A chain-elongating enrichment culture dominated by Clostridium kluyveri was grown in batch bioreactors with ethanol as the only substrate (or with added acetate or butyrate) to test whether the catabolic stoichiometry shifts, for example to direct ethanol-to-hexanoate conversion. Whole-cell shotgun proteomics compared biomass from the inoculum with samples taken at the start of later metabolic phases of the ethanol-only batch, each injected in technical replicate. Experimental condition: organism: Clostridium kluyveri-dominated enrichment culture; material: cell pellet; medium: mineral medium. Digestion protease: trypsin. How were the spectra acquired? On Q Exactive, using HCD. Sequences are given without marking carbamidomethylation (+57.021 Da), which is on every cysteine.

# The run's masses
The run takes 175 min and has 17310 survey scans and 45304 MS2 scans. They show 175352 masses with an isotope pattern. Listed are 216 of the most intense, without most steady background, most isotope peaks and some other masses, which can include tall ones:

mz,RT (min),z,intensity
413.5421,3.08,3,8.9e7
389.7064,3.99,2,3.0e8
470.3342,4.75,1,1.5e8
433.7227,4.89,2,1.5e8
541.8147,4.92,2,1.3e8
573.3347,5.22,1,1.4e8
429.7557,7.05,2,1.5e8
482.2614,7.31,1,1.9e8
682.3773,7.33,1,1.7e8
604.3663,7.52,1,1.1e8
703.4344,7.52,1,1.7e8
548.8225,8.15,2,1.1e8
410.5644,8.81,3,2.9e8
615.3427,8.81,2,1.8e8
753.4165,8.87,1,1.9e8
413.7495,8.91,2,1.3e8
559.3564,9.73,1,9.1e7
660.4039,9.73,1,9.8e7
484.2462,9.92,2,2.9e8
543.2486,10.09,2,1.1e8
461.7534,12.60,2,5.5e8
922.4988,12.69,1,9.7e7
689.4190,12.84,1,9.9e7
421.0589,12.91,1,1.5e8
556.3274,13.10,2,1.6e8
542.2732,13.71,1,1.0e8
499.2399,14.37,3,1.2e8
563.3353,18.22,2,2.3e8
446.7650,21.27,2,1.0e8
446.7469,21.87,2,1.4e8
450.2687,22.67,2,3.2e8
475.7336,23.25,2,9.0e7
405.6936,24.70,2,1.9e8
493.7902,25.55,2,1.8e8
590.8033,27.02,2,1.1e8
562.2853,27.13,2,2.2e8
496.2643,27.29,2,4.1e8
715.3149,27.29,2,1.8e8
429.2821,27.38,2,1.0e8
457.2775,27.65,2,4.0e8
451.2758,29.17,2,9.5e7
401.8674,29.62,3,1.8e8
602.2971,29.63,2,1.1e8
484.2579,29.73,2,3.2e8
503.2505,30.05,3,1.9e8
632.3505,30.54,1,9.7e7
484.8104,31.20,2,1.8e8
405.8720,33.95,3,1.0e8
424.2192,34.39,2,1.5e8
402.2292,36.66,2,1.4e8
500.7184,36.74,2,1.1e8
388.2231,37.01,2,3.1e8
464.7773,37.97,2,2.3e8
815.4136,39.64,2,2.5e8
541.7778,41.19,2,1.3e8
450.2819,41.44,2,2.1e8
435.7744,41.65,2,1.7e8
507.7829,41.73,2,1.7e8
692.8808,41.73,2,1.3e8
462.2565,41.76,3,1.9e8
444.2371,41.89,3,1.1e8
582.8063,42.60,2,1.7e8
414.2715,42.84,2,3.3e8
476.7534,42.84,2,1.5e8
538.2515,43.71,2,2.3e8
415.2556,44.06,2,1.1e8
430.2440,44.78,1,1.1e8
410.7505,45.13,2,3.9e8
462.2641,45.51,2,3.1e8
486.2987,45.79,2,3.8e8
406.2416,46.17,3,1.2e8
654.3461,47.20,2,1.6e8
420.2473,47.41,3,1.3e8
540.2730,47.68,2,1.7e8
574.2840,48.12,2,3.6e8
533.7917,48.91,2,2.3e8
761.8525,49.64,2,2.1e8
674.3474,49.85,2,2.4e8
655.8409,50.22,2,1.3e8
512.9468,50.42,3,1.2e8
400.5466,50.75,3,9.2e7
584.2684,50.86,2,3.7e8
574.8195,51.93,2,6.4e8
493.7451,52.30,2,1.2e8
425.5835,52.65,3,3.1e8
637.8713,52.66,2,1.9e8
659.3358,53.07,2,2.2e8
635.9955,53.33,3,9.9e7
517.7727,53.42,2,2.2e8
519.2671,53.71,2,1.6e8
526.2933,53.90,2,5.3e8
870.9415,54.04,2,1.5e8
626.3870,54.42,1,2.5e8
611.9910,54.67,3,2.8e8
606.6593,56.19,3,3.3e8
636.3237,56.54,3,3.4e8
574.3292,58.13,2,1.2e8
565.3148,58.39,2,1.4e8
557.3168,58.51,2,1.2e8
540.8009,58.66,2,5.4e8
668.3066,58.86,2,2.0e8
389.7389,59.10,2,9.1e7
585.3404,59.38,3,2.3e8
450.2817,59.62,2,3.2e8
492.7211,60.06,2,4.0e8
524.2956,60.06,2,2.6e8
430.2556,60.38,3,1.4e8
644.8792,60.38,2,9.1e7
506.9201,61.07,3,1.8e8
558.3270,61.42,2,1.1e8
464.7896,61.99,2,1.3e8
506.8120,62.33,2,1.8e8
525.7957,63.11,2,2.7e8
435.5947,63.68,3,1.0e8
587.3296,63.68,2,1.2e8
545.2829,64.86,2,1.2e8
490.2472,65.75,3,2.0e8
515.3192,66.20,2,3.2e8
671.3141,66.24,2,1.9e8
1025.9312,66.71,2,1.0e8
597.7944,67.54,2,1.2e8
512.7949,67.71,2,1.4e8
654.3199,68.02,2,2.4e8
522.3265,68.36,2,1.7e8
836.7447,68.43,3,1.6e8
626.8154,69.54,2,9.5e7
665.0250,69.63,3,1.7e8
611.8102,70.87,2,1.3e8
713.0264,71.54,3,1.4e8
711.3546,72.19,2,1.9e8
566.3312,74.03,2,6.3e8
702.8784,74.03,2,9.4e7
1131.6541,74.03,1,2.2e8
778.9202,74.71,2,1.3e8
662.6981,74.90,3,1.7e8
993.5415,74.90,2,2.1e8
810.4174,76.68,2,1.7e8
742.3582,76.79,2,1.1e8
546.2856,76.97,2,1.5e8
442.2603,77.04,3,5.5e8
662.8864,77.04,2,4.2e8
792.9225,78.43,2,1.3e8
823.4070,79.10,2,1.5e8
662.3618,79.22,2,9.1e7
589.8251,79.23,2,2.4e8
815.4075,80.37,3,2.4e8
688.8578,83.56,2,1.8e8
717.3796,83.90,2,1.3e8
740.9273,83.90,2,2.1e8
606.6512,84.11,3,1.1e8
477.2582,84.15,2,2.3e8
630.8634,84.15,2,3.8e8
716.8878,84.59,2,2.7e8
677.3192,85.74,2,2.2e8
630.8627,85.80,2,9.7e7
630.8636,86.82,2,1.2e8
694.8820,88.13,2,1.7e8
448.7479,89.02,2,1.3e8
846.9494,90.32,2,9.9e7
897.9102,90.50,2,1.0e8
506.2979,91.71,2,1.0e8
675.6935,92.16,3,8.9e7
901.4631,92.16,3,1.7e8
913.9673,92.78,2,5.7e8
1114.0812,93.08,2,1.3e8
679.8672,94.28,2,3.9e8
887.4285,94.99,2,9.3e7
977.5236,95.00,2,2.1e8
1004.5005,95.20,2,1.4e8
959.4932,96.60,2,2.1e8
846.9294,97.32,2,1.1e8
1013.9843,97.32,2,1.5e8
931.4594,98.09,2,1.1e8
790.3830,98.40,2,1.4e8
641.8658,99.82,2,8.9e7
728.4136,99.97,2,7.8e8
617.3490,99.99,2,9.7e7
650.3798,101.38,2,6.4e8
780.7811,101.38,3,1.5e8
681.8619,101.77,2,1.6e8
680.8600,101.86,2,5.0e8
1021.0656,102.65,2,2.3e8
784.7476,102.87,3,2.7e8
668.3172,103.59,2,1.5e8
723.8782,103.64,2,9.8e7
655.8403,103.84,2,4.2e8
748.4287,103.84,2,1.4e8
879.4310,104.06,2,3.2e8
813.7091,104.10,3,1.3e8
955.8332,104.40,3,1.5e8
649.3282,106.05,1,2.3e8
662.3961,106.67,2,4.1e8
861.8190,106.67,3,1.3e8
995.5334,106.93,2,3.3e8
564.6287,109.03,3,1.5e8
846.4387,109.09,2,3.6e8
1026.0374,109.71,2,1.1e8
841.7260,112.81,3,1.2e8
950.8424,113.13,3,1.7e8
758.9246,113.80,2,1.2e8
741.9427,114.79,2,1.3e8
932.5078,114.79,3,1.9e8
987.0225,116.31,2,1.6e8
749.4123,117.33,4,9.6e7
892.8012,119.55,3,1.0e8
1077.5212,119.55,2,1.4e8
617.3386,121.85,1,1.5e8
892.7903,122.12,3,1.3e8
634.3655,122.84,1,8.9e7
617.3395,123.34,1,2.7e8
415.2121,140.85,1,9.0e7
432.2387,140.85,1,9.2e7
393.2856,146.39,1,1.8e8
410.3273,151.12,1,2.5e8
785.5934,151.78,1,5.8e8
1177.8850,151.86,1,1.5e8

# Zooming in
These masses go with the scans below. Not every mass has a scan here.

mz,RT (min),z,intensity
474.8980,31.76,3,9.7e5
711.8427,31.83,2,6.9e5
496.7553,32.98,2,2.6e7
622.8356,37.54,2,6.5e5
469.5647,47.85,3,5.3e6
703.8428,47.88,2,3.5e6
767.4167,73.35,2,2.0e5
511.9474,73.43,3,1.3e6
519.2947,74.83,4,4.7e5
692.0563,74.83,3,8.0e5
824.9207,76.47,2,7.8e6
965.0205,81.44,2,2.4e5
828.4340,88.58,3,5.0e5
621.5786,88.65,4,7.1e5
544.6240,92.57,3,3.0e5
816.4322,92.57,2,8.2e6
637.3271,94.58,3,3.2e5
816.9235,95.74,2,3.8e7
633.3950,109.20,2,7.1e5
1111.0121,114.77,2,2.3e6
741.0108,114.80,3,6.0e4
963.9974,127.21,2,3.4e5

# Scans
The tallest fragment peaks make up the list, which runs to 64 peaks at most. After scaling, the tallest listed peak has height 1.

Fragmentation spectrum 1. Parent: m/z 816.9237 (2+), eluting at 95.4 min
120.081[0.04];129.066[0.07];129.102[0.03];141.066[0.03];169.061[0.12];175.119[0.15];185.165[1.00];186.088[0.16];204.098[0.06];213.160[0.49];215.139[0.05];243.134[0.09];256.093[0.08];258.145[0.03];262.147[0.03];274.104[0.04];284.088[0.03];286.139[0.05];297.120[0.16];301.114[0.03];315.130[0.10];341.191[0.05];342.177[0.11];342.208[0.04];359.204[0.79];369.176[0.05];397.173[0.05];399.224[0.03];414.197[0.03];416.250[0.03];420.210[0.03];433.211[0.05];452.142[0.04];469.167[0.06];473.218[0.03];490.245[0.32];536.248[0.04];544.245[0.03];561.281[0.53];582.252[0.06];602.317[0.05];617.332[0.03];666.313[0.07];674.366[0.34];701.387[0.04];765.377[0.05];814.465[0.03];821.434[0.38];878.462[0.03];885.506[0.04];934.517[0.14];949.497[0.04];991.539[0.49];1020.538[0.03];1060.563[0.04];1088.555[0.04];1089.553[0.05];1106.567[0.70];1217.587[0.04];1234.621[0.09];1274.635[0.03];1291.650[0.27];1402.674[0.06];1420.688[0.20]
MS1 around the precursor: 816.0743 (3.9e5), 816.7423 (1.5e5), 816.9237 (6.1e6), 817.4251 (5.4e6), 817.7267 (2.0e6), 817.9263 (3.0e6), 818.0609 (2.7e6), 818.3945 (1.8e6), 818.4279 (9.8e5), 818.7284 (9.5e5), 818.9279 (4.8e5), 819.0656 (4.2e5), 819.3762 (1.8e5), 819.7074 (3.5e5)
Possible peptides:
  VIEGQN[Deamidated]GLFIAMPSR (0.99)
What each peak is:
ion	m/z
immonium F	120.08
y1	175.12
a2	185.17
GQ internal	186.09
b2	213.16
IE-CO internal	215.14
IE internal	243.13
N[Deamidated]GL internal	286.14
EGQ-H2O internal	297.12
GQN[Deamidated] internal	301.11
EGQ internal	315.13
y3-H2O	341.19
y3-NH3	342.18
y3	359.20
b4	399.22
QN[Deamidated]GL internal	414.20
N[Deamidated]GLF internal	433.21
y4-NH3	473.22
y4	490.25
y5	561.28
y6	674.37
y7	821.43
y8	934.52
y9	991.54
y10-H2O	1088.56
y10-H2O 13C	1089.55
y10	1106.57
y11	1234.62
b12	1274.64
y12	1291.65
y13-H2O	1402.67
y13	1420.69

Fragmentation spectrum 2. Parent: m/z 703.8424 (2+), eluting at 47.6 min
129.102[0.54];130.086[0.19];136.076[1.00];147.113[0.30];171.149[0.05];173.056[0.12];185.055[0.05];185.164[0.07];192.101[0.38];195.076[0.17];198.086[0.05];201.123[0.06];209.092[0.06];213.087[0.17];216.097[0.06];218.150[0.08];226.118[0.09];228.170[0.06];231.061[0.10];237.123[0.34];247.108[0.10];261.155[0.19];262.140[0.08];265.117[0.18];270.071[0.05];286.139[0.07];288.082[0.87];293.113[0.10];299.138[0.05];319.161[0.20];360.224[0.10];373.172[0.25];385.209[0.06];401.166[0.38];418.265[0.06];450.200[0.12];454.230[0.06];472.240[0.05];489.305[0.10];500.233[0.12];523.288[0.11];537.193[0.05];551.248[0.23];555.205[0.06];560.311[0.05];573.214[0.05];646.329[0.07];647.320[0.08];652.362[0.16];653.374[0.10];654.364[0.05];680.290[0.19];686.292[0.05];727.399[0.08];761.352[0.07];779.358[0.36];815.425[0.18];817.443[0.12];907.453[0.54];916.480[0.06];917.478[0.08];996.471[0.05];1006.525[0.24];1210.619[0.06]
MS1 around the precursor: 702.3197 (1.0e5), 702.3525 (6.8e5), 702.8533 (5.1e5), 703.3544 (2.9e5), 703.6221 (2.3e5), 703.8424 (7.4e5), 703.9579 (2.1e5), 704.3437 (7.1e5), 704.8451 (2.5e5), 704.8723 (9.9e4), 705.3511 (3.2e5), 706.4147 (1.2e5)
Possible peptides:
  DGDLVKVETMGDK (0.99)
What each peak is:
ion	m/z
y1-H2O	129.10
y1-NH3	130.09
y1	147.11
b2	173.06
VK internal	228.17
y2	262.14
b3-H2O	270.07
GDL internal	286.14
b3	288.08
y3	319.16
a4	373.17
GDLV internal	385.21
b4	401.17
y4	450.20
y8^2	454.23
a5	472.24
b5	500.23
y5	551.25
y10^2	560.31
y12^2	646.33
y6	680.29
b7	727.40
y7-H2O	761.35
y7	779.36
y8	907.45
y9	1006.53

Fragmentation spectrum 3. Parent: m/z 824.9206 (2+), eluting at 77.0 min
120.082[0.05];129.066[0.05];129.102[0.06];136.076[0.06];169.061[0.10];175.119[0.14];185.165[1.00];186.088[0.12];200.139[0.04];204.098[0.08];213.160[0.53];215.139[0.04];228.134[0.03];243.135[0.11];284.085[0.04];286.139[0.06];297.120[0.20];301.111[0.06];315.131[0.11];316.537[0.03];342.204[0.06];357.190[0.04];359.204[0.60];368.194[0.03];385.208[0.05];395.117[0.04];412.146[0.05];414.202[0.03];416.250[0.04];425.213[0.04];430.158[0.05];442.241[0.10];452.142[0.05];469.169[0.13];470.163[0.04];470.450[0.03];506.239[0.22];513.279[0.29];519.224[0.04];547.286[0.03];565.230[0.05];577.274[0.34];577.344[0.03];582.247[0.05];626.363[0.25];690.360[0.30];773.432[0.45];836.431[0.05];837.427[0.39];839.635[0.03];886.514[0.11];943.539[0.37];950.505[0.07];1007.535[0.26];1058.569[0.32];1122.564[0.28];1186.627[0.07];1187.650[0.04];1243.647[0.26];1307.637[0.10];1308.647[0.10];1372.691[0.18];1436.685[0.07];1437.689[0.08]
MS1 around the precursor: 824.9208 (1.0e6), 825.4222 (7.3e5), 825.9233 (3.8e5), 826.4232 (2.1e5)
Compared with scan 1, this peptide measures about 15.99 Da heavier. Recurring here: scan 1's b2, y1 and y3. Shifted by that mass: that scan's y4 to 506.24, y5 to 577.27, y6 to 690.36, y7 to 837.43, y8 to 950.51.
Possible peptides:
  VIEGQN[Deamidated]GLFIAM[Oxidation]PSR (0.99)
What each peak is:
ion	m/z
immonium F	120.08
y1	175.12
a2	185.17
GQ internal	186.09
b2	213.16
IE-CO internal	215.14
IE internal	243.14
N[Deamidated]GL internal	286.14
EGQ-H2O internal	297.12
EGQ internal	315.13
b3	342.20
y3	359.20
EGQN[Deamidated] internal	430.16
y4-CH4SO	442.24
y4	506.24
y5-CH4SO	513.28
y5	577.27
y6-CH4SO	626.36
y6	690.36
y7-CH4SO	773.43
y7	837.43
y8-CH4SO	886.51
y9-CH4SO	943.54
y8	950.51
y9	1007.54
y10-CH4SO	1058.57
y10	1122.56
y11-CH4SO	1186.63
y12-CH4SO	1243.65
y12	1307.64
y12 13C	1308.65
y13-CH4SO	1372.69
y13	1436.69
y13 13C	1437.69

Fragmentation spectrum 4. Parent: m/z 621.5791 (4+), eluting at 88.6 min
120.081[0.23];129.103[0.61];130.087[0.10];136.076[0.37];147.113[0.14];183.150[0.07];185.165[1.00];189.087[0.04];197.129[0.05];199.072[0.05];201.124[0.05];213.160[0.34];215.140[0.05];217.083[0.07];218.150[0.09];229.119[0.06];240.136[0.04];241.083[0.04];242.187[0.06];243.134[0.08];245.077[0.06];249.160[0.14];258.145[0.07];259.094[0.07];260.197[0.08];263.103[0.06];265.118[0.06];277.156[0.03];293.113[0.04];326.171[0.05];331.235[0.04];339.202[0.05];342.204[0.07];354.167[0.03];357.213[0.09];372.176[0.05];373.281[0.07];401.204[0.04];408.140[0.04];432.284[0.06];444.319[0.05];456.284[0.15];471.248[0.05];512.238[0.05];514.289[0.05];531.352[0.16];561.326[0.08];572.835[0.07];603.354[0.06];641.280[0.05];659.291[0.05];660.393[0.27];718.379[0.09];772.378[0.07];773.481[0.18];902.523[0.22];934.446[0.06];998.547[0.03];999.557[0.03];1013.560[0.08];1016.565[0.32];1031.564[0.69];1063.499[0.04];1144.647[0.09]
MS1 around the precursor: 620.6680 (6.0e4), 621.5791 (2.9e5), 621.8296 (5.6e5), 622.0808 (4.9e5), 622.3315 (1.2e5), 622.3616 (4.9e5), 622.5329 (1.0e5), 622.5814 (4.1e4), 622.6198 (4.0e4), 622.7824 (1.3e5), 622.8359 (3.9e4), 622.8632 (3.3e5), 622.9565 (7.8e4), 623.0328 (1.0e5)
Possible peptides:
  KEVVFDTDEYIKPGTTVETLAK (0.99)
What each peak is:
ion	m/z
immonium F	120.08
y1-H2O	129.10
y1-NH3	130.09
immonium Y	136.08
y1	147.11
y2-NH3	201.12
y2	218.15
b2-H2O	240.14
b2	258.15
y3	331.24
b3-H2O	339.20
b3	357.21
DEY internal	408.14
y4	432.28
b4	456.28
y5	561.33
y11^2	572.84
b5	603.35
y6	660.39
b6	718.38
b8	934.45
y10-H2O	998.55
y10-H2O 13C	999.56
y10	1016.57
b9	1063.50
y11	1144.65

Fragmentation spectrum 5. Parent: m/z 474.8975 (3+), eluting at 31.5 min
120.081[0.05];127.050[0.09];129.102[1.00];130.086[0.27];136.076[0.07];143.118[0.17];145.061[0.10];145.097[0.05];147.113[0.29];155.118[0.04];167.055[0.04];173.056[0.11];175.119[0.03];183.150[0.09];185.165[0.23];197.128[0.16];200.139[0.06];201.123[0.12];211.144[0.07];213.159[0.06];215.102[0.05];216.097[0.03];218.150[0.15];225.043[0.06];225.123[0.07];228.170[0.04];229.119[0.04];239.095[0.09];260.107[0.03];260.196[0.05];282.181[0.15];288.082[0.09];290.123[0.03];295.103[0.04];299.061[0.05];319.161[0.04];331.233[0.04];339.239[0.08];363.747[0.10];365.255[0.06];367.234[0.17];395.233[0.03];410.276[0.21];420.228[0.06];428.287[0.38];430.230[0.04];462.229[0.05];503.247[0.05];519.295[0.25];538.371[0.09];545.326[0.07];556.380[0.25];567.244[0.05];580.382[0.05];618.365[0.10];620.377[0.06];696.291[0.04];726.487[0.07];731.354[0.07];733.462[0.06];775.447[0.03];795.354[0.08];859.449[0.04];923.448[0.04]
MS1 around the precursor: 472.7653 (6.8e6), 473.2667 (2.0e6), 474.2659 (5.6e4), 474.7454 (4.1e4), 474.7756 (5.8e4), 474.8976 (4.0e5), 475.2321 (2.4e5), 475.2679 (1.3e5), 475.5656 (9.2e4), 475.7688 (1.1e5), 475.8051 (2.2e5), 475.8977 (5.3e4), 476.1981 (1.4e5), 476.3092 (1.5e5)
Against scan 2, this peptide measures about 16.00 Da heavier. Shared peaks include scan 2's b2, b3, y1 and y3. Moved by the same mass, divided by the ion's charge: that scan's y5 to 567.24, y6 to 696.29, y7 to 795.35, y8 to 923.45, y8^2 to 462.23.
Possible peptides:
  DGDLVKVETM[Oxidation]GDK (0.99)
What each peak is:
ion	m/z
y1-H2O	129.10
y1-NH3	130.09
a2	145.06
y1	147.11
b2	173.06
b3	288.08
y3	319.16
y8-CH4SO^2	430.23
y8^2	462.23
y9-NH3^2	503.25
y5	567.24
y6	696.29
y7-CH4SO	731.35
y7	795.35
y8-CH4SO	859.45
y8	923.45

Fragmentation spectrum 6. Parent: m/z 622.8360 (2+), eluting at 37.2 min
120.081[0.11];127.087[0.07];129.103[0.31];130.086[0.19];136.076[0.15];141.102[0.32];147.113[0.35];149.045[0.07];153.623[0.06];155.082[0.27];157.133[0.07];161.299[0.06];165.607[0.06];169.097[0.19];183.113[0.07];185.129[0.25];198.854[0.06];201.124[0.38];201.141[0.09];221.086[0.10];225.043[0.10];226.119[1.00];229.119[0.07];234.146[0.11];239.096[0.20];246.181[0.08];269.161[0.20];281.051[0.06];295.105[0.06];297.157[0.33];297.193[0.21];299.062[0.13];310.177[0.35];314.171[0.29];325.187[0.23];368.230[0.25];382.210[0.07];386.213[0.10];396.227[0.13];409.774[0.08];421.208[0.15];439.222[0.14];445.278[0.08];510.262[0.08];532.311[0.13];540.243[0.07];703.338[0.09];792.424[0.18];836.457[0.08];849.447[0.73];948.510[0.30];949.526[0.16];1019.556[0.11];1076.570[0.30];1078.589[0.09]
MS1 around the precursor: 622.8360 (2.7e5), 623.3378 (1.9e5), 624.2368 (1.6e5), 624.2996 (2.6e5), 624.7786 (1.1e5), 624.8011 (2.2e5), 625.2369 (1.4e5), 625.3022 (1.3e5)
Possible peptides:
  APGAVGPYSQAVK (0.99)
What each peak is:
ion	m/z
PG-CO internal	127.09
y1-H2O	129.10
y1-NH3	130.09
immonium Y	136.08
a2	141.10
y1	147.11
PG internal	155.08
b2	169.10
b3	226.12
y2	246.18
a4	269.16
b4	297.16
PGAV internal	325.19
a5	368.23
PGAVG internal	382.21
b5	396.23
y4	445.28
y5	532.31
y7	792.42
y8	849.45
y9	948.51
y10	1019.56
y11	1076.57

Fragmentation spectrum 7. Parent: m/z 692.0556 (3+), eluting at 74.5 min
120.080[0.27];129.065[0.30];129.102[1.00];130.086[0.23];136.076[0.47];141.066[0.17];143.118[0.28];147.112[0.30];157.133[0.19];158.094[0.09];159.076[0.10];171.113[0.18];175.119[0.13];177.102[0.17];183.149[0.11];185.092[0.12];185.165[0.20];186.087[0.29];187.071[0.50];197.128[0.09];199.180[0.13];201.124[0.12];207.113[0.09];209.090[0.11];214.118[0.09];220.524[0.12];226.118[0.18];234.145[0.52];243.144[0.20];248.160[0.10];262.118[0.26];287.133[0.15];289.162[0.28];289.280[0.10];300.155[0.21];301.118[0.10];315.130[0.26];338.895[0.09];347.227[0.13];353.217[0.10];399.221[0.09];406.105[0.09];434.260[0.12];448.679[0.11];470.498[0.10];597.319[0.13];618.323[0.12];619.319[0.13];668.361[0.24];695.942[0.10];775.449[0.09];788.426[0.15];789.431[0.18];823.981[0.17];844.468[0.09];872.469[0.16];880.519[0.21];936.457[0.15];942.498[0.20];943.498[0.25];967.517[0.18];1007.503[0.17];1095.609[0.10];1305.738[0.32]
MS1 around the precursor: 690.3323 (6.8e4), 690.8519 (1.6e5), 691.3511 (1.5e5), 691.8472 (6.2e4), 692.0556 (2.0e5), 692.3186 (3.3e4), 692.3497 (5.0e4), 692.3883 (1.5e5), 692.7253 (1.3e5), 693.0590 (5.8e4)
Possible peptides:
  GAGEIVNKPIKEAVAYSISK (0.99)
What each peak is:
ion	m/z
b2	129.07
y1-H2O	129.10
y1-NH3	130.09
immonium Y	136.08
y1	147.11
a3	158.09
b3	186.09
y2	234.15
a4	287.13
GEI internal	300.16
b4	315.13
y3	347.23
GEIV internal	399.22
y4	434.26
y5	597.32
y6	668.36
y15^2	823.98
y16^2	880.52
y9	967.52
y10	1095.61
y12	1305.74

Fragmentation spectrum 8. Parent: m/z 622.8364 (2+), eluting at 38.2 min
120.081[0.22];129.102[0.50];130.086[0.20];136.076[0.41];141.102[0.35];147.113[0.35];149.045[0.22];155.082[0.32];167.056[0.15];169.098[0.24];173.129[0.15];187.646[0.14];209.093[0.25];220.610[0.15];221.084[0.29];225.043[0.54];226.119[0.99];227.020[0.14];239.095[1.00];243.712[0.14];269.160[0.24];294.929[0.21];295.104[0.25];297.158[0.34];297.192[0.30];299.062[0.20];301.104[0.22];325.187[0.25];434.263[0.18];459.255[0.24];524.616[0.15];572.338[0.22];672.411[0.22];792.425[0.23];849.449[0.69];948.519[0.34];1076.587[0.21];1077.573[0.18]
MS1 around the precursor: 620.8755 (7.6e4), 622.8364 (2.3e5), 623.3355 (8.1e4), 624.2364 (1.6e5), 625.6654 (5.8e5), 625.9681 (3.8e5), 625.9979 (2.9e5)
Same precursor as scan 6. Recurring here: that scan's b2, b3, b4, y1, y7, y8, y9 and y11.
Possible peptides:
  APGAVGPYSQAVK (0.99)
What each peak is:
ion	m/z
y1-H2O	129.10
y1-NH3	130.09
immonium Y	136.08
a2	141.10
y1	147.11
b2	169.10
b3	226.12
a4	269.16
b4	297.16
PGAV internal	325.19
y7	792.43
y8	849.45
y9	948.52
y11	1076.59

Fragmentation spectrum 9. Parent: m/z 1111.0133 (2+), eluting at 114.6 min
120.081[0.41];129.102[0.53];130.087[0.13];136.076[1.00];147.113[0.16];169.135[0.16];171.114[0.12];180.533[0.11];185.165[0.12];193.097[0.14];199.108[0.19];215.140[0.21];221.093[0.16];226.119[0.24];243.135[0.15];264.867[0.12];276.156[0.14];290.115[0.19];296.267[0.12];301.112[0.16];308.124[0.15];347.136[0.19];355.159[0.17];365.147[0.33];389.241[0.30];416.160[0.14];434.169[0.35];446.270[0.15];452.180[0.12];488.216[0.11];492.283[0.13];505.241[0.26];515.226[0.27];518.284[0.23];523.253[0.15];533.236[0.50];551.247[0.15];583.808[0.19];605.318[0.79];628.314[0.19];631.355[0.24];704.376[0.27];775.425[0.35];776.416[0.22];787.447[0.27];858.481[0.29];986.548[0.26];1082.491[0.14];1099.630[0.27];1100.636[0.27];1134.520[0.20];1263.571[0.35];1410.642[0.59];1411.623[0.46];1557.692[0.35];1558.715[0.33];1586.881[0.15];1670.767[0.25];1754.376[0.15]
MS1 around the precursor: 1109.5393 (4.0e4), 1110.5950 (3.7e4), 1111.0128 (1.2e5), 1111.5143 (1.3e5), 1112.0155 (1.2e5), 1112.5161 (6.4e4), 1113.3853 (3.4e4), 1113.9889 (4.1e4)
Possible peptides:
  SGYGSVLFFEDEDAVSELEK (0.99)
What each peak is:
ion	m/z
immonium F	120.08
y1-H2O	129.10
y1-NH3	130.09
immonium Y	136.08
y1	147.11
AV internal	171.11
GY-CO internal	193.10
EL-CO internal	215.14
GY internal	221.09
EL internal	243.14
y2	276.16
b3-H2O	290.12
b3	308.12
b4-H2O	347.14
b4	365.15
y3	389.24
b5-H2O	434.17
b5	452.18
y4	518.28
a6	523.25
b6-H2O	533.24
b6	551.25
y5	605.32
y6	704.38
y7	775.43
y10	1134.52
y11	1263.57
y12	1410.64
y13	1557.69
y14	1670.77

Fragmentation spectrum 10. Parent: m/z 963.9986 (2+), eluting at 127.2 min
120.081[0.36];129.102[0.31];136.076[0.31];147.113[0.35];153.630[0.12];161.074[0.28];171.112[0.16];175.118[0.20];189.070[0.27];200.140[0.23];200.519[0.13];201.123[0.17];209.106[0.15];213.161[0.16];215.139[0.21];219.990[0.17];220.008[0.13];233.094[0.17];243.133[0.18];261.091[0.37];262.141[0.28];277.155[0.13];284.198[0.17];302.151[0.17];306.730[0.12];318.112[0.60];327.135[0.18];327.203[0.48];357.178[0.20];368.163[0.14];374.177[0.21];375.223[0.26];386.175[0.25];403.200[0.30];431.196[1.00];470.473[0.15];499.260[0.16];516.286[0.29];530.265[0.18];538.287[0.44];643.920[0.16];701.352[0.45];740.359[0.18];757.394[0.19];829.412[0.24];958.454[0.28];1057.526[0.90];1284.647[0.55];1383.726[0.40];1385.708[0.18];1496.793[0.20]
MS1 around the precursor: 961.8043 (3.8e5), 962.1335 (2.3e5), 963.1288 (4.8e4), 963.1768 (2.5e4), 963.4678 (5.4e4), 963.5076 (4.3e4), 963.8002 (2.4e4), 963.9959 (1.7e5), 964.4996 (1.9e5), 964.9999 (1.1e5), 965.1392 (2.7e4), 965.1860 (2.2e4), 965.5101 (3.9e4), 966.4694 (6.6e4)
Possible peptides:
  IGMEIVNIVEQYYLDK (0.99)
What each peak is:
ion	m/z
y1-H2O	129.10
immonium Y	136.08
y1	147.11
GM-CO internal	161.07
b2	171.11
GM internal	189.07
IV internal	213.16
EI-CO internal	215.14
ME-CO internal	233.09
EI internal	243.13
ME internal	261.09
y2	262.14
YL internal	277.16
b3	302.15
GME internal	318.11
YY internal	327.14
IVN internal	327.20
VEQ internal	357.18
MEI internal	374.18
y3	375.22
a4	403.20
b4	431.20
y4	538.29
y5	701.35
b7-NH3	740.36
b7	757.39
y6	829.41
y7	958.45
y8	1057.53
y10	1284.65
y11	1383.73
y12	1496.79

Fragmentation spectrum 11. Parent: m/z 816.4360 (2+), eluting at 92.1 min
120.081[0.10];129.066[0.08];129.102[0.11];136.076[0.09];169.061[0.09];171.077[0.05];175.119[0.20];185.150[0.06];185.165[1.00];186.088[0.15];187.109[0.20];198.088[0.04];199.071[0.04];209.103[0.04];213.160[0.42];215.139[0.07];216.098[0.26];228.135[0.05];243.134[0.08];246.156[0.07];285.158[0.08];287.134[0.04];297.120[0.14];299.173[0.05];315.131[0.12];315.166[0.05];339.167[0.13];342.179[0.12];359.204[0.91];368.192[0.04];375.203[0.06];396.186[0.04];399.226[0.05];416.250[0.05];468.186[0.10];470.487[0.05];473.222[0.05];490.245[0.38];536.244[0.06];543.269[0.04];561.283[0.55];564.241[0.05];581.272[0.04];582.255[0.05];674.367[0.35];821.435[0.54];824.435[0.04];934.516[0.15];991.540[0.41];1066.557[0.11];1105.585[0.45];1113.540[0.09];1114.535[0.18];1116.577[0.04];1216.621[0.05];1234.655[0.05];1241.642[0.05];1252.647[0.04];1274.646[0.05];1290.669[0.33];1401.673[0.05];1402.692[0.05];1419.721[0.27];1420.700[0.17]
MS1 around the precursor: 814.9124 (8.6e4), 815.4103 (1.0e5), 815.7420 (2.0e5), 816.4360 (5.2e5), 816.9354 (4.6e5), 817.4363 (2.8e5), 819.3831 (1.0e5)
Compared with scan 1, the neutral mass is about 0.98 Da lighter. Shared peaks include that scan's y1, y3, y4, y5, y6, y7, y8 and y9. Moved by the same mass: that scan's y10 to 1105.59, y12 to 1290.67.
Possible peptides:
  VIEGQNGLFIAMPSR (0.99)
What each peak is:
ion	m/z
immonium F	120.08
y1	175.12
a2	185.17
GQ internal	186.09
b2	213.16
IE-CO internal	215.14
IE internal	243.13
NGL internal	285.16
EGQ-H2O internal	297.12
EGQ internal	315.13
y3-NH3	342.18
y3	359.20
b4	399.23
y4-NH3	473.22
y4	490.25
y5-H2O	543.27
y5	561.28
y6	674.37
y7	821.44
y8	934.52
y9	991.54
y10	1105.59
y11-NH3	1216.62
y12	1290.67
y13-NH3	1402.69

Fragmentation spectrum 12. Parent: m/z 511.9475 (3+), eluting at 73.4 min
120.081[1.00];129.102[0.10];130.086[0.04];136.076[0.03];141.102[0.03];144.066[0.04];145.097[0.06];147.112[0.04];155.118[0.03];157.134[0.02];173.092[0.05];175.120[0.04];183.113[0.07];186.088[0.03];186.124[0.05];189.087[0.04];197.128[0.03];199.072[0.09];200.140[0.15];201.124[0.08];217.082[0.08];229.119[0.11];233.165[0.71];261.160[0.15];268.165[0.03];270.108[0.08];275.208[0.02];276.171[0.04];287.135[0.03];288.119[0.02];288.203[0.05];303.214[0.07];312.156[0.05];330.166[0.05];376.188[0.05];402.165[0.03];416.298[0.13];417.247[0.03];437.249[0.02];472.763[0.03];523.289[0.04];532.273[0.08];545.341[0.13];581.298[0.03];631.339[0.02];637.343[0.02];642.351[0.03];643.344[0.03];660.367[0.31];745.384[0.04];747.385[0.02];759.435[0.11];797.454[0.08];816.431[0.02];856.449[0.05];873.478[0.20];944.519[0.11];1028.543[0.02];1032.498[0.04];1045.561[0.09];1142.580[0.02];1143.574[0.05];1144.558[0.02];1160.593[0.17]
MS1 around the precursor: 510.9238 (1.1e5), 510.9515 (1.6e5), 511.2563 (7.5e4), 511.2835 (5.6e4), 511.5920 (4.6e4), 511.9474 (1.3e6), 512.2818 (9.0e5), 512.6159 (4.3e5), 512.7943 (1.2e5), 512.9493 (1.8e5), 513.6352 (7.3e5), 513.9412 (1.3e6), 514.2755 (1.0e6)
Possible peptides:
  LFIDTANVDEIRK (0.99)
What each peak is:
ion	m/z
immonium F	120.08
y1-H2O	129.10
y1-NH3	130.09
TA-CO internal	145.10
y1	147.11
TA internal	173.09
AN internal	186.09
DT-CO internal	189.09
DT-H2O internal	199.07
y3-NH3^2	200.14
ID-CO internal	201.12
DT internal	217.08
ID internal	229.12
a2	233.17
b2	261.16
DTA-H2O internal	270.11
TAN internal	287.14
DTA internal	288.12
y2	303.21
IDT-H2O internal	312.16
IDT internal	330.17
FID internal	376.19
DTAN internal	402.17
y3	416.30
y7^2	437.25
y8^2	472.76
y9^2	523.29
y4	545.34
y11^2	637.34
y5-H2O	642.35
b6-H2O	643.34
y5	660.37
y6	759.44
b8-H2O	856.45
y7	873.48
y8	944.52
y9-NH3	1028.54
y9	1045.56
y10-H2O	1142.58
y10-NH3	1143.57
y10	1160.59

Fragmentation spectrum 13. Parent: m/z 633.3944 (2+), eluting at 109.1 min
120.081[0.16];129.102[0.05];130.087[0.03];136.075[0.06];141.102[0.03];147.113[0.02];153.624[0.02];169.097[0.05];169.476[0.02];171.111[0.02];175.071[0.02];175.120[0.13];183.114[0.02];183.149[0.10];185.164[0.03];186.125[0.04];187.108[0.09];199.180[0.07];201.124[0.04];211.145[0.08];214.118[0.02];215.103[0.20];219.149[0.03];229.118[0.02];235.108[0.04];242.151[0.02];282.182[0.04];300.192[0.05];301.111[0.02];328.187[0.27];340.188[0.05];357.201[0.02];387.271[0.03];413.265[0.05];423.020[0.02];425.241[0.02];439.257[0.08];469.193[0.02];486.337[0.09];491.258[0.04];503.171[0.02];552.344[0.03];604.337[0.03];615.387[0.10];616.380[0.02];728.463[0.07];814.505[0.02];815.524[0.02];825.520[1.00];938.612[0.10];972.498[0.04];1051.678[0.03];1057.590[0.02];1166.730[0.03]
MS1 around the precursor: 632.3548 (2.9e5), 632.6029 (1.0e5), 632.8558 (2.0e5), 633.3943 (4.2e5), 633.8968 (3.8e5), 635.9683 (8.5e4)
Possible peptides:
  VDIIPLEVIVR (0.99)
What each peak is:
ion	m/z
y1	175.12
IP-CO internal	183.15
a2	187.11
DI-CO internal	201.12
IP internal	211.15
b2	215.10
DI internal	229.12
a3	300.19
b3	328.19
PLE internal	340.19
y3	387.27
y7^2	413.27
DIIP internal	439.26
y4	486.34
PLEVI internal	552.34
y5	615.39
y6	728.46
y7	825.52
y8	938.61
y9	1051.68
y10	1166.73

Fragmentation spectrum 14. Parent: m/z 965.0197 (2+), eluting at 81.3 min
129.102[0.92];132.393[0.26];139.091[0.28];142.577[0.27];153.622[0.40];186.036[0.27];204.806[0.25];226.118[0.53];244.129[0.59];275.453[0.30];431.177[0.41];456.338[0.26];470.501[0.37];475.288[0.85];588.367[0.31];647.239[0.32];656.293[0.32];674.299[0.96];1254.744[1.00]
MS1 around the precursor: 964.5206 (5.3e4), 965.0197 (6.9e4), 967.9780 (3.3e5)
Possible peptides:
  SDLDKDPNTIQLITQVK selected as M+1 (0.90)
What each peak is:
ion	m/z
y1-H2O	129.10
DK internal	244.13
b4	431.18
y4	475.29
y5	588.37
b6-H2O	656.29
b6	674.30
y11	1254.74

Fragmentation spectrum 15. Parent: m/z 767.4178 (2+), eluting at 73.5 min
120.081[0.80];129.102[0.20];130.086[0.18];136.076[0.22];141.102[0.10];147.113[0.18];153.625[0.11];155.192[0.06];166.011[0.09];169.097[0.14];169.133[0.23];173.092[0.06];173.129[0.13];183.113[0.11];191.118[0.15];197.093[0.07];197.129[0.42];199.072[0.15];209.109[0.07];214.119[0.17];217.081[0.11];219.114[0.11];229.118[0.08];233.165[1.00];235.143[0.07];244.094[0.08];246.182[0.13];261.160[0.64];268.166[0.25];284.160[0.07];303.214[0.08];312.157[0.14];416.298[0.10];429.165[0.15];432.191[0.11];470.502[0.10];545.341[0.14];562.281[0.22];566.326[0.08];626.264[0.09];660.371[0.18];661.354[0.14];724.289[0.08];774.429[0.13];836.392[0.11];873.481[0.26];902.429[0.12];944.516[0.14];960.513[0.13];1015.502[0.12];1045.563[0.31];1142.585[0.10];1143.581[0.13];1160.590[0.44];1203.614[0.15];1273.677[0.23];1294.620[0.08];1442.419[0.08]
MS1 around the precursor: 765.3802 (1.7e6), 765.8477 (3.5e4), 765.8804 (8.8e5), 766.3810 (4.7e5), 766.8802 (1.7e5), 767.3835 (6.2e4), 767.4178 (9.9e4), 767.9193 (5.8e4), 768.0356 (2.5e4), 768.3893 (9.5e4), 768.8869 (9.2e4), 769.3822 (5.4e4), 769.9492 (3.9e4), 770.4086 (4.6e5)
The same neutral mass as scan 12, in a different charge state and at about the same time. Recurring here: that scan's y2, y3, y4, y5, y7, y8, y9 and y10.
Possible peptides:
  LFIDTANVDEIRK (0.99)
What each peak is:
ion	m/z
immonium F	120.08
y1-H2O	129.10
y1-NH3	130.09
y1	147.11
TA internal	173.09
DT-H2O internal	199.07
NV internal	214.12
DT internal	217.08
ID internal	229.12
a2	233.17
b2	261.16
y2	303.21
y3	416.30
y4	545.34
y5	660.37
b6	661.35
y7	873.48
y8	944.52
y9	1045.56
y10-H2O	1142.59
y10-H2O 13C	1143.58
y10	1160.59
y11	1273.68

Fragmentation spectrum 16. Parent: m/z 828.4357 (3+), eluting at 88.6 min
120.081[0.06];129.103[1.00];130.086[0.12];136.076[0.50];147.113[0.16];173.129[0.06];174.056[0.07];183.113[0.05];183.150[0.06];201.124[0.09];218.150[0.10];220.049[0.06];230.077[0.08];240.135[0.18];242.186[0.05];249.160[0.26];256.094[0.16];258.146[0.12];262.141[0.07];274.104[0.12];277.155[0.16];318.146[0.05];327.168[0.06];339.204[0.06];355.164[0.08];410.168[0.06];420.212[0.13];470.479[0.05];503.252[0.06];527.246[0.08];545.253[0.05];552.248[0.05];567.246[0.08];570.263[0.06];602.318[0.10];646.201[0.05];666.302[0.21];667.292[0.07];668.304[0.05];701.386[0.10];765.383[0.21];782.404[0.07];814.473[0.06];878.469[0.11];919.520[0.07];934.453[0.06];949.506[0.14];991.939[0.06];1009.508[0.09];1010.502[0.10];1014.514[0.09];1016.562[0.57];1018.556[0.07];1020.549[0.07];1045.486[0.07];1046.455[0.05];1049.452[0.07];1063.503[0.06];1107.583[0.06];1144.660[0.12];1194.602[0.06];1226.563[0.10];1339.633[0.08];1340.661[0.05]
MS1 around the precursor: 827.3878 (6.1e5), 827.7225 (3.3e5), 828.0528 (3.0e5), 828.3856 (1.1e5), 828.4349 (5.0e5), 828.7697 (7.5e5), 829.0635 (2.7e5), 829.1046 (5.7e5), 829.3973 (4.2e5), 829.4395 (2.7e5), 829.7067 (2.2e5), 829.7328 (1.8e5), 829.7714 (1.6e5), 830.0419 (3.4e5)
The same neutral mass as scan 4, in a different charge state and at about the same time. Recurring here: that scan's b2, b8, b9, y1, y2, y10 and y11.
Possible peptides:
  KEVVFDTDEYIKPGTTVETLAK (0.90)
What each peak is:
ion	m/z
immonium F	120.08
y1-H2O	129.10
y1-NH3	130.09
immonium Y	136.08
y1	147.11
y2-NH3	201.12
y2	218.15
b2-H2O	240.14
b2	258.15
b3-H2O	339.20
y9	919.52
b8	934.45
y18^2	1014.51
y10	1016.56
b9-H2O	1045.49
b9	1063.50
y11	1144.66
b10	1226.56
b11	1339.63

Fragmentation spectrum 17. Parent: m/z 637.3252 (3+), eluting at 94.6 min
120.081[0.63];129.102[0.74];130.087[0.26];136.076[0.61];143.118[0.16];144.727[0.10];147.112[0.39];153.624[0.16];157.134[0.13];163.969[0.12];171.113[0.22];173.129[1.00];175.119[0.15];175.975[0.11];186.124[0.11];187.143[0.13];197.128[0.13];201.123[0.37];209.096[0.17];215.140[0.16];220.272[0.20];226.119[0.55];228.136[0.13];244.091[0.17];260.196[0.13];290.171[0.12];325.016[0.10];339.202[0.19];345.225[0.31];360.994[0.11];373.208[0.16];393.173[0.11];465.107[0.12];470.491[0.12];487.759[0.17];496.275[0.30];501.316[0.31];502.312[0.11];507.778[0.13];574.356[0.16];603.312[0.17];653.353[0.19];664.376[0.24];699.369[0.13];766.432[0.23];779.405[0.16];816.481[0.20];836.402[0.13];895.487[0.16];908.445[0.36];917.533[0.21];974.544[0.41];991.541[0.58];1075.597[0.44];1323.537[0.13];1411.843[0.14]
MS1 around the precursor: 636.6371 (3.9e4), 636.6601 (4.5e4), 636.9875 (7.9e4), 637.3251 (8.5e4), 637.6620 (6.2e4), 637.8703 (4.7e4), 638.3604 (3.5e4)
Possible peptides:
  KILDDNFGVEDYGVGIR (0.90)
What each peak is:
ion	m/z
immonium F	120.08
immonium Y	136.08
y1	175.12
y3	345.23
y5	501.32
y6	664.38
b6	699.37
y7	779.41
y8	908.45

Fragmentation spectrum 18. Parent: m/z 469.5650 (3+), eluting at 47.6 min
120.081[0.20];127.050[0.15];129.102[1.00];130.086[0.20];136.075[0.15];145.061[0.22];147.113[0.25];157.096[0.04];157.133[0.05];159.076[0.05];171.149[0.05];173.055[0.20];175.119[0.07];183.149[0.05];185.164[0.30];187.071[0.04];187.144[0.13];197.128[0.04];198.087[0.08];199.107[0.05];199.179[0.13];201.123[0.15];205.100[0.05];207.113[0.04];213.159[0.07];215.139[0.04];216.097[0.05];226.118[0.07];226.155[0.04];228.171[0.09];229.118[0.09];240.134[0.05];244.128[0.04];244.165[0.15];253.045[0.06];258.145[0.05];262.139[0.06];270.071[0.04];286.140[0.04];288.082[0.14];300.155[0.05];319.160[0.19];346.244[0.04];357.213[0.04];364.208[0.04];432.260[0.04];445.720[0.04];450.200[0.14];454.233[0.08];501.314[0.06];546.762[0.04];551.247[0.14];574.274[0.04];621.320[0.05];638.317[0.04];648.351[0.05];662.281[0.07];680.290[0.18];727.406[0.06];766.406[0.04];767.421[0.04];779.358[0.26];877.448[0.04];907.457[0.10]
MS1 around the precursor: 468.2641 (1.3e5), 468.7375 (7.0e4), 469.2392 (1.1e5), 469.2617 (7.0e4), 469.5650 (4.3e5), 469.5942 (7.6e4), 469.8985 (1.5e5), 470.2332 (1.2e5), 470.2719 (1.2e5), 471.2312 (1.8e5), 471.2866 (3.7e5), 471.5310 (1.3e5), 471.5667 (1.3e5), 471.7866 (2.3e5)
Same neutral mass as scan 2, at another charge and at about the same time. The peaks in common include scan 2's y2, y3, y4, y5, y6, y7, y8 and y8^2.
Possible peptides:
  DGDLVKVETMGDK (0.99)
What each peak is:
ion	m/z
y1-H2O	129.10
y1-NH3	130.09
a2	145.06
y1	147.11
b2	173.06
y2-H2O	244.13
y2	262.14
b3-H2O	270.07
GDL internal	286.14
b3	288.08
y3	319.16
KVE internal	357.21
y8-NH3^2	445.72
y4	450.20
y8^2	454.23
y5	551.25
y6-H2O	662.28
y6	680.29
y7	779.36
y8	907.46

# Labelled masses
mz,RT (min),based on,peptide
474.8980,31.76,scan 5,DGDLVKVETM[Oxidation]GDK
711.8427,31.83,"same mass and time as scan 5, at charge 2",DGDLVKVETM[Oxidation]GDK
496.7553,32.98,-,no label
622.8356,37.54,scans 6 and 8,APGAVGPYSQAVK
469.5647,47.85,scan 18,DGDLVKVETMGDK
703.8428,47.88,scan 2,DGDLVKVETMGDK
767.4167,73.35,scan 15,LFIDTANVDEIRK
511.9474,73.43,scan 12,LFIDTANVDEIRK
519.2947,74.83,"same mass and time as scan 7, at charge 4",GAGEIVNKPIKEAVAYSISK
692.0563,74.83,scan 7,GAGEIVNKPIKEAVAYSISK
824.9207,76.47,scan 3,VIEGQN[Deamidated]GLFIAM[Oxidation]PSR
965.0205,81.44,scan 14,SDLDKDPNTIQLITQVK selected as M+1
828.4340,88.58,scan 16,KEVVFDTDEYIKPGTTVETLAK
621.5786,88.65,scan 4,KEVVFDTDEYIKPGTTVETLAK
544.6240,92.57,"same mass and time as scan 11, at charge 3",VIEGQNGLFIAMPSR
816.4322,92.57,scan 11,VIEGQNGLFIAMPSR
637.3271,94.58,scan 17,KILDDNFGVEDYGVGIR
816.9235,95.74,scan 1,VIEGQN[Deamidated]GLFIAMPSR
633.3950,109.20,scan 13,VDIIPLEVIVR
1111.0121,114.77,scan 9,SGYGSVLFFEDEDAVSELEK
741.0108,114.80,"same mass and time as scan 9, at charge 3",SGYGSVLFFEDEDAVSELEK
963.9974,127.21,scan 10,IGMEIVNIVEQYYLDK